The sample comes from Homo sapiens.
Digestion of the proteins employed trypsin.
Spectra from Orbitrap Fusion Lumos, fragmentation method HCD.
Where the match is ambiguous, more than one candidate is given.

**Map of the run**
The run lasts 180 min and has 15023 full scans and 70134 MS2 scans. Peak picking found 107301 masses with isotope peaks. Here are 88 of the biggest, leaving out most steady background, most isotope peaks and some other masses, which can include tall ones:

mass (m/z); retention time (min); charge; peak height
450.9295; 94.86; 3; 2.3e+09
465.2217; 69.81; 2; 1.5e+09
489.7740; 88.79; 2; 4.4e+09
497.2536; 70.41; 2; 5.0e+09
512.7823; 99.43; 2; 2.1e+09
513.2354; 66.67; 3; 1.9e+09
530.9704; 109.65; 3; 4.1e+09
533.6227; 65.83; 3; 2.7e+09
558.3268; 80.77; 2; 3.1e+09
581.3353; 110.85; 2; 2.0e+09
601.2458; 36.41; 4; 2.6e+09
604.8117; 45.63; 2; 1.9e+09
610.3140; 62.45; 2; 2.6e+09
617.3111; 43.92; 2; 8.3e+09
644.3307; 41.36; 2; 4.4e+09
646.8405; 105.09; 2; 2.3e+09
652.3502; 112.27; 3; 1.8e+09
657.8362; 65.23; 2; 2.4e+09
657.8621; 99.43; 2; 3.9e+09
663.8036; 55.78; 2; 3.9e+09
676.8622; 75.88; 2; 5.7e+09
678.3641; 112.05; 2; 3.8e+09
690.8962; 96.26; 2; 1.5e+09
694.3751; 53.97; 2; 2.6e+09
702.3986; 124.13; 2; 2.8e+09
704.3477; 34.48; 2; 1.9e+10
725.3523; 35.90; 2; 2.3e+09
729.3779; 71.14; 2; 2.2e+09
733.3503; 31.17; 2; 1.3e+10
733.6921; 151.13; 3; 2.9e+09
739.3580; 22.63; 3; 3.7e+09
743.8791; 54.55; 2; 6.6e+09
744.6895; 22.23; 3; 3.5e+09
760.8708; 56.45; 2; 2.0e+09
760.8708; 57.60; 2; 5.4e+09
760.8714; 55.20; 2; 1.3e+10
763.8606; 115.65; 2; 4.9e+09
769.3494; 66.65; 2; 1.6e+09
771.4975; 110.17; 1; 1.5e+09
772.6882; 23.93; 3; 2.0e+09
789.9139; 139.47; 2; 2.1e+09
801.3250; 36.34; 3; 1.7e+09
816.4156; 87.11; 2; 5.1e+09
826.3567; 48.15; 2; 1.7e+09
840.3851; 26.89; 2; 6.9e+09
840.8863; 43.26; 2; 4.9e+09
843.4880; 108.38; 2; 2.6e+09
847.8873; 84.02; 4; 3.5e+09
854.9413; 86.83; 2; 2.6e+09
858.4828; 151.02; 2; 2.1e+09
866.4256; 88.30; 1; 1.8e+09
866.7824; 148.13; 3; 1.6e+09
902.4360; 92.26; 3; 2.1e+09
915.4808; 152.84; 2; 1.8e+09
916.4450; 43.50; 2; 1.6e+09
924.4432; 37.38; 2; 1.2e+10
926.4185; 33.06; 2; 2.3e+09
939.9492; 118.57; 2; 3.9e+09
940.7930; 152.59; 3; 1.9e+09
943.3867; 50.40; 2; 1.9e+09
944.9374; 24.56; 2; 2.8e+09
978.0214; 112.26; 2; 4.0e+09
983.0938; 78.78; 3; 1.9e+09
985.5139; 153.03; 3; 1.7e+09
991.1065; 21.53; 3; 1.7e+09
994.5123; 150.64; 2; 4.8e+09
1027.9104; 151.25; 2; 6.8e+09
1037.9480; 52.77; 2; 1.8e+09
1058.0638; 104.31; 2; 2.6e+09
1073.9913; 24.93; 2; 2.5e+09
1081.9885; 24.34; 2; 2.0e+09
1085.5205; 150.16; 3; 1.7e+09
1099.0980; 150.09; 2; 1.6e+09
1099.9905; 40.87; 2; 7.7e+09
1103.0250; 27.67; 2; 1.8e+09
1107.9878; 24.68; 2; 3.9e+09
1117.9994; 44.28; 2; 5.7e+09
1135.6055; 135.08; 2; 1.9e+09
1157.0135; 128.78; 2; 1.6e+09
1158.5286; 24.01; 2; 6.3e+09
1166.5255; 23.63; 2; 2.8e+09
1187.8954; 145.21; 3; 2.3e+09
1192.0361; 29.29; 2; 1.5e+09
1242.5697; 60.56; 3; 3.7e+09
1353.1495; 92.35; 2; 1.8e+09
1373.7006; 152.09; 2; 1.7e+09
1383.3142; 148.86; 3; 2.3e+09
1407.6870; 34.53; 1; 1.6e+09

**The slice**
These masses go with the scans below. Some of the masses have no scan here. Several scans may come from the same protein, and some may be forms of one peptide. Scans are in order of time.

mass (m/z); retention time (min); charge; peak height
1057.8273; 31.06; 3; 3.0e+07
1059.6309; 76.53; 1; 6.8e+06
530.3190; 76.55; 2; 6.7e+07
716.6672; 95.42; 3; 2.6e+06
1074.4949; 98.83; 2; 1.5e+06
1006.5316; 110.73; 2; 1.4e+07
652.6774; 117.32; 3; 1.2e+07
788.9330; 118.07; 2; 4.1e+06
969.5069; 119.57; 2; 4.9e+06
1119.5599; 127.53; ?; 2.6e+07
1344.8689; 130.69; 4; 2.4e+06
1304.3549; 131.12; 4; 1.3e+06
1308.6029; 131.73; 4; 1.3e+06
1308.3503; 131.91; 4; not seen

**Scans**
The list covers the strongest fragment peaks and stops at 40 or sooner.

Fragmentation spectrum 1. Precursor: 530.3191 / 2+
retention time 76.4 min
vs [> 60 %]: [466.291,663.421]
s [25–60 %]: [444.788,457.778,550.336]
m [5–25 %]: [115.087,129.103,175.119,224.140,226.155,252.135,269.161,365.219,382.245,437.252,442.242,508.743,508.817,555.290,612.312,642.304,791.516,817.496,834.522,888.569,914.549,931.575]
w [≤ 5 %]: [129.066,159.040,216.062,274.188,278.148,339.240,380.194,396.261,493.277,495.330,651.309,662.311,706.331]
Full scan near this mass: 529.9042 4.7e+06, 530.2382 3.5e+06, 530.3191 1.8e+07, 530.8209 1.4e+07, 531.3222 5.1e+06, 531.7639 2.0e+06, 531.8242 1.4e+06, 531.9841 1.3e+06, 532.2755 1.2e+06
What each peak is:
b2: 129.066
y1: 175.119
int(PK[Carbamyl]): 269.161
y2: 274.188
b4-17: 380.194
int(PK[Carbamyl]L): 382.245
y3: 437.252
y7-17^2: 457.778
y7^2: 466.291
b5-17: 493.277
int(PK[Carbamyl]LL): 495.330
y4: 550.336
y5: 663.421
y6-17: 817.496
y6: 834.522
y7-17: 914.549
y7: 931.575
Best hit: GAPK[Carbamyl]LLYVR 0.90
From: Fibromodulin (FMOD, Q06828)

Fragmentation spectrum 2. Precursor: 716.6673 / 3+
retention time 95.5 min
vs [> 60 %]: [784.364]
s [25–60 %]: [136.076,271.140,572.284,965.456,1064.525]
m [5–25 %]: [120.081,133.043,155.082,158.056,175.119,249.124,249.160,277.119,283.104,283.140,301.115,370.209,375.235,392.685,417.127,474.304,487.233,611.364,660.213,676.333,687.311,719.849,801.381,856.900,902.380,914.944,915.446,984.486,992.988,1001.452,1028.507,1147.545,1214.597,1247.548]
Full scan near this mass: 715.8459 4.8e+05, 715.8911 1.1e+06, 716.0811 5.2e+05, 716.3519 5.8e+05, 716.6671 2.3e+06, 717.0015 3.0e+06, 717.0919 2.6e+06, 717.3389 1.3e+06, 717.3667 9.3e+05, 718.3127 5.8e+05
What each peak is:
imm. F: 120.081
imm. Y: 136.076
y1: 175.119
a2: 249.160
y6^2: 392.685
y4: 572.284
y5: 687.311
y6: 784.364
b7: 902.380
y8: 984.486
b8: 1001.452
y9: 1147.545
b10-18: 1247.548
Best hit: LYMEHNNVYTVPDSYFR 0.90
From: Fibromodulin (FMOD, Q06828)

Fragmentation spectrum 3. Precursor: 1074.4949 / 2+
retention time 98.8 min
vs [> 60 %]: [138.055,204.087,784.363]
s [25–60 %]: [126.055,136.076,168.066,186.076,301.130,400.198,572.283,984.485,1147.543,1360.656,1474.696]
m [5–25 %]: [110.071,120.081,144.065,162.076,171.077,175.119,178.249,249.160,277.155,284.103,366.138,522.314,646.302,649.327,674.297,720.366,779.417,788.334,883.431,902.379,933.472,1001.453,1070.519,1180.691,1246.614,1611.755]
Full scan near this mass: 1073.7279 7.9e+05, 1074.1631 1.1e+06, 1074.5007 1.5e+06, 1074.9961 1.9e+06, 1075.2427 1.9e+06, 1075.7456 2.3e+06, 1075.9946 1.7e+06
The same neutral mass as scan 2, at another charge, but 3 min later. The peaks in common include that scan's b7, b8, y1, y4, y6, y8 and y9.
What each peak is:
imm. H: 110.071
imm. F: 120.081
imm. Y: 136.076
y1: 175.119
a2: 249.160
b2: 277.155
y4: 572.283
a5: 646.302
b5: 674.297
y6: 784.363
b6: 788.334
y7: 883.431
b7: 902.379
y8: 984.485
b8: 1001.453
y9: 1147.543
y10: 1246.614
y11: 1360.656
y12: 1474.696
y13: 1611.755
Best hit: LYMEHNNVYTVPDSYFR 0.99
From: Fibromodulin (FMOD, Q06828)

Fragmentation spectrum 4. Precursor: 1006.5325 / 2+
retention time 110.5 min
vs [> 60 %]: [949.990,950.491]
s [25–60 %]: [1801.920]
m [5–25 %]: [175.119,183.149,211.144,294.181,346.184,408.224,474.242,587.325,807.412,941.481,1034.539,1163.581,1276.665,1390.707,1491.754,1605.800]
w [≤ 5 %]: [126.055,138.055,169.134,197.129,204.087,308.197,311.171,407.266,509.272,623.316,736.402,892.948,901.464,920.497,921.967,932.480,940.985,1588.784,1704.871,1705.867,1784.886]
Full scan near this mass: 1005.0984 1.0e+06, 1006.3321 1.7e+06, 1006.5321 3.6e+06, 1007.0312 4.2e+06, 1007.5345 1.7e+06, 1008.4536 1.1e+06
What each peak is: none
Best hit: no confident match

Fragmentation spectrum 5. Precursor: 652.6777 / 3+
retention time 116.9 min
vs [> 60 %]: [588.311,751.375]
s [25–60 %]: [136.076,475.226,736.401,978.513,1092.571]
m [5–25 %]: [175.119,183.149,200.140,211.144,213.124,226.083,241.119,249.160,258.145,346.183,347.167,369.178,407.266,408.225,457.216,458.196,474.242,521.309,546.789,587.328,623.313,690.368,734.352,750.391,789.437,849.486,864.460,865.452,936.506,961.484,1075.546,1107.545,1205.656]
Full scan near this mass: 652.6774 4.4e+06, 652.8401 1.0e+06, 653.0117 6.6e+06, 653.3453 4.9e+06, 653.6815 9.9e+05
What each peak is:
imm. Y: 136.076
y1: 175.119
a2: 183.149
b2: 211.144
y3: 347.167
b4: 407.266
int(PPVN): 408.225
y4-18: 457.216
y4-17: 458.196
y4: 475.226
b5: 521.309
y5: 588.311
int(PPVNTN): 623.313
y6-17: 734.352
b7: 736.401
y6: 751.375
b8: 849.486
y7: 864.460
prec^2: 978.513
b10-17: 1075.546
b10: 1092.571
y9: 1107.545
b11: 1205.656
Best hit: IPPVNTNLENLYLQGN[Deamidated]R 0.80 or IPPVNTNLENLYLQ[Deamidated]GNR 0.15
Same sequence; the site is what is uncertain.
From: Fibromodulin (FMOD, Q06828)

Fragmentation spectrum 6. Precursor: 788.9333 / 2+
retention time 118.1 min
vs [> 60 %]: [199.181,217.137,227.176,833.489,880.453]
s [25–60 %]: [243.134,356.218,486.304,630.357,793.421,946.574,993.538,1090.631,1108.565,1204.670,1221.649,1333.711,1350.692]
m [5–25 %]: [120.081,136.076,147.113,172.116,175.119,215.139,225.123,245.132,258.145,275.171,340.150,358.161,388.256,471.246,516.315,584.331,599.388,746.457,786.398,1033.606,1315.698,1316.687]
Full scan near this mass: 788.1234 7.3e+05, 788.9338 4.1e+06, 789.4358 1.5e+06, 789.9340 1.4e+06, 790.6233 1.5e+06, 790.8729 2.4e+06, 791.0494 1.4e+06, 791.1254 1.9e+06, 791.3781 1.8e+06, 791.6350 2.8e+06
What each peak is:
imm. Y: 136.076
y1: 147.113
a2: 199.181
int(LE-28): 215.139
int(LE-18): 225.123
b2: 227.176
int(LE): 243.134
y2-17: 258.145
y2: 275.171
int(ELD-18): 340.150
b3: 356.218
int(ELD): 358.161
y3: 388.256
int(LELD): 471.246
y4: 516.315
b5: 584.331
y5: 630.357
y6: 793.421
y7: 880.453
y8: 993.538
y9: 1108.565
y10: 1221.649
y11: 1350.692
Best hit: LLELDLSYNQLQK 0.99
From: Fibromodulin (FMOD, Q06828)

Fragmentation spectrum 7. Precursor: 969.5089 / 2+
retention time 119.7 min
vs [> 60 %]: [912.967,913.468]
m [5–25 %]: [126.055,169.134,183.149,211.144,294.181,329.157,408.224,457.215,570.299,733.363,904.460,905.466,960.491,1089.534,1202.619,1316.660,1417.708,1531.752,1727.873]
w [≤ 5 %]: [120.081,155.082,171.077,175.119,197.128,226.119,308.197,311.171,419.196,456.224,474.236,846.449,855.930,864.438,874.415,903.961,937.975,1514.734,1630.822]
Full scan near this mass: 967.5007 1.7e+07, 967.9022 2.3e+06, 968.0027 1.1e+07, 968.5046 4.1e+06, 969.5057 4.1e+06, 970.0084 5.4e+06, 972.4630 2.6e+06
What each peak is:
int(PV-28): 169.134
y1: 175.119
a2: 183.149
int(PV): 197.128
b2: 211.144
int(PPV): 294.181
b3: 308.197
int(PVN): 311.171
y3: 329.157
int(PPVN): 408.224
y4: 457.215
y5: 570.299
y6: 733.363
y7: 846.449
y15-17^2: 855.930
y15^2: 864.438
y16-18^2: 903.961
y16-17^2: 904.460
y16^2: 912.967
y16^2+i: 913.468
y8: 960.491
y9: 1089.534
y10: 1202.619
y11: 1316.660
y12: 1417.708
y13-17: 1514.734
y13: 1531.752
y14: 1630.822
y15: 1727.873
Best hit: IPPVNTNLENLYLQGN[Ammonia-loss]R 0.70
From: Fibromodulin (FMOD, Q06828), if the peptide is right

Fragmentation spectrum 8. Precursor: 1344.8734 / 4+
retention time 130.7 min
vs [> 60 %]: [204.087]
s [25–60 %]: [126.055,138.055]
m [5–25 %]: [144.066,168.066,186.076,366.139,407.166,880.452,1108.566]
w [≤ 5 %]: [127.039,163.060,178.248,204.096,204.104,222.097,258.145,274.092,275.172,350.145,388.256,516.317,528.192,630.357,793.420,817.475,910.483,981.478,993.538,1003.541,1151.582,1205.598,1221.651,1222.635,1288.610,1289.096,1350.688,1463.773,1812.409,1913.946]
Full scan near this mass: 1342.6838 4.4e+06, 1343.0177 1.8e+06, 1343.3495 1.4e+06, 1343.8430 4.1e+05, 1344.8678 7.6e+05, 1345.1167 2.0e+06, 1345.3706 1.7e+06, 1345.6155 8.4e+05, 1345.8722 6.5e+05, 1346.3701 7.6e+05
What each peak is: none
Best hit: unidentified

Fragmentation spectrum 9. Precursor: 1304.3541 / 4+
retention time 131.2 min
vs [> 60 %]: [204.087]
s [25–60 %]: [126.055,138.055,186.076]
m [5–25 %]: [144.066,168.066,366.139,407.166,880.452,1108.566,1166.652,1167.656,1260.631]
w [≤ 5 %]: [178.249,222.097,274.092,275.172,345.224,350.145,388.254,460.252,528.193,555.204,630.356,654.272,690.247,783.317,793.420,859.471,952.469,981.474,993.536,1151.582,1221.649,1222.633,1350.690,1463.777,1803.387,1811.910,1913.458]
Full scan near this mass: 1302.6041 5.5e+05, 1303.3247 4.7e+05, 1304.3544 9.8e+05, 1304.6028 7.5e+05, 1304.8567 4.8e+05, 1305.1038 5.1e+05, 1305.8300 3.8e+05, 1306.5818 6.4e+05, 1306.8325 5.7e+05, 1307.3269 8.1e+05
What each peak is:
HexNAc fragment oxonium: 138.055
HexNAc fragment oxonium: 144.066
HexNAc-2H2O oxonium: 168.066
HexNAc-H2O oxonium: 186.076
HexNAc oxonium: 204.087
NeuAc-H2O oxonium: 274.092
y2: 275.172
HexHexNAc oxonium: 366.139
y3: 388.254
Hex2HexNAc oxonium: 528.193
y5: 630.356
y6: 793.420
y7: 880.452
b9: 981.474
y8: 993.536
y9: 1108.566
b11: 1151.582
y10: 1221.649
y11: 1350.690
y12: 1463.777
Y0^2: 1811.910
Y1^2: 1913.458
Best hit: LSHNSLTNNGLASNTFN[Glycan:HexNAc4Hex3NeuAc1]SSSLLELDLSYNQLQK selected as M+2 0.90
From: Fibromodulin (FMOD, Q06828)

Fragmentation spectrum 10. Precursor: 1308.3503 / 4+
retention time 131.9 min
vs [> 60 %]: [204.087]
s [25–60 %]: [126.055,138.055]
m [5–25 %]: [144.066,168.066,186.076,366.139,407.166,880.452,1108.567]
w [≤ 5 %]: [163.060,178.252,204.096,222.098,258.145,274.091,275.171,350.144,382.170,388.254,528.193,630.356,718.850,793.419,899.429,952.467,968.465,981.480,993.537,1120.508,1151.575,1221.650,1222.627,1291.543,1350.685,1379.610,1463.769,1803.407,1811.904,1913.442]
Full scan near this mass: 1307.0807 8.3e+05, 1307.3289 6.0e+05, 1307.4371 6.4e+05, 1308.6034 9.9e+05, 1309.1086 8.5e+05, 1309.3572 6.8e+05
What each peak is:
HexNAc fragment oxonium: 138.055
HexNAc fragment oxonium: 144.066
HexNAc-2H2O oxonium: 168.066
HexNAc-H2O oxonium: 186.076
HexNAc oxonium: 204.087
y2-17: 258.145
y2: 275.171
HexHexNAc oxonium: 366.139
y3: 388.254
Hex2HexNAc oxonium: 528.193
y5: 630.356
y6: 793.419
y7: 880.452
b9: 981.480
y8: 993.537
y9: 1108.567
b11: 1151.575
y10: 1221.650
b12: 1222.627
y11: 1350.685
y12: 1463.769
Y0^2: 1811.904
Y1^2: 1913.442
Best hit: LSHNSLTNNGLASNTFNSSSLLELDLSYNQLQK carrying about 1607 Da of N-glycan of unsettled composition, taking the precursor as the M+1 isotope peak 0.90
From: Fibromodulin (FMOD, Q06828)

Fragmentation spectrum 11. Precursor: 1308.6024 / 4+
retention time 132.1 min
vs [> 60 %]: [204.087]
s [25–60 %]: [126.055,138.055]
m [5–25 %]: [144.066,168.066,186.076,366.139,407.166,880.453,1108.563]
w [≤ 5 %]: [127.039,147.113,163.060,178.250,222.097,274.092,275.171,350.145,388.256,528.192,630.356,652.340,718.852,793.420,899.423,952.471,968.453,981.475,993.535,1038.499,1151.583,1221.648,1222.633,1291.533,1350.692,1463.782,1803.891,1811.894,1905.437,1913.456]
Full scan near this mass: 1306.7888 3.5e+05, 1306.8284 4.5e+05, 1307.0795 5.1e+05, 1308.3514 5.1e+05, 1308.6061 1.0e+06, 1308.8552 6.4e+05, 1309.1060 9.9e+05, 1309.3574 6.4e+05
What each peak is:
HexNAc fragment oxonium: 138.055
HexNAc fragment oxonium: 144.066
y1: 147.113
HexNAc-2H2O oxonium: 168.066
HexNAc-H2O oxonium: 186.076
HexNAc oxonium: 204.087
y2: 275.171
HexHexNAc oxonium: 366.139
y3: 388.256
Hex2HexNAc oxonium: 528.192
y5: 630.356
b6: 652.340
y6: 793.420
y7: 880.453
b9: 981.475
y8: 993.535
b10: 1038.499
y9: 1108.563
b11: 1151.583
y10: 1221.648
y11: 1350.692
y12: 1463.782
Y0^2: 1811.894
Y1^2: 1913.456
Best hit: LSHNSLTNNGLASNTFNSSSLLELDLSYNQLQK plus an N-glycan near 1607 Da; its composition is open, taking the precursor as the M+2 isotope peak 0.90
From: Fibromodulin (FMOD, Q06828)

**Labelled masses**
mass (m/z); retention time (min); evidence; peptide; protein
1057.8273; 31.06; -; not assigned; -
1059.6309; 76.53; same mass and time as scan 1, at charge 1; GAPK[Carbamyl]LLYVR; FMOD
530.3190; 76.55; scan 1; GAPK[Carbamyl]LLYVR; FMOD
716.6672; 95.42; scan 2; LYMEHNNVYTVPDSYFR; FMOD
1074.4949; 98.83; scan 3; LYMEHNNVYTVPDSYFR; FMOD
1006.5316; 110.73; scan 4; not assigned; -
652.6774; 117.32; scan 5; IPPVNTNLENLYLQGN[Deamidated]R (site uncertain); FMOD
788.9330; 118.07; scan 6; LLELDLSYNQLQK; FMOD
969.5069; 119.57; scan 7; IPPVNTNLENLYLQGN[Ammonia-loss]R (uncertain); FMOD, if the peptide is right
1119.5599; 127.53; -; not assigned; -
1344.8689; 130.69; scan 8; not assigned; -
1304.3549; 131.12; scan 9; LSHNSLTNNGLASNTFN[Glycan:HexNAc4Hex3NeuAc1]SSSLLELDLSYNQLQK selected as M+2; FMOD
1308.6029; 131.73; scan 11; LSHNSLTNNGLASNTFNSSSLLELDLSYNQLQK with an N-glycan of about 1607 Da, composition not settled, taking the precursor as the M+2 isotope peak; FMOD
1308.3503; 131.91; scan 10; LSHNSLTNNGLASNTFNSSSLLELDLSYNQLQK plus an N-glycan near 1607 Da; its composition is open, taking the precursor as the M+1 isotope peak; FMOD

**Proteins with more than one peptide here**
- Scans 1, 2, 3, 5, 6, 9, 10 and 11: 5 peptides of Fibromodulin (FMOD, Q06828). These scans cover residues 249-324 of its 376 residues. Scan 7 may belong here too.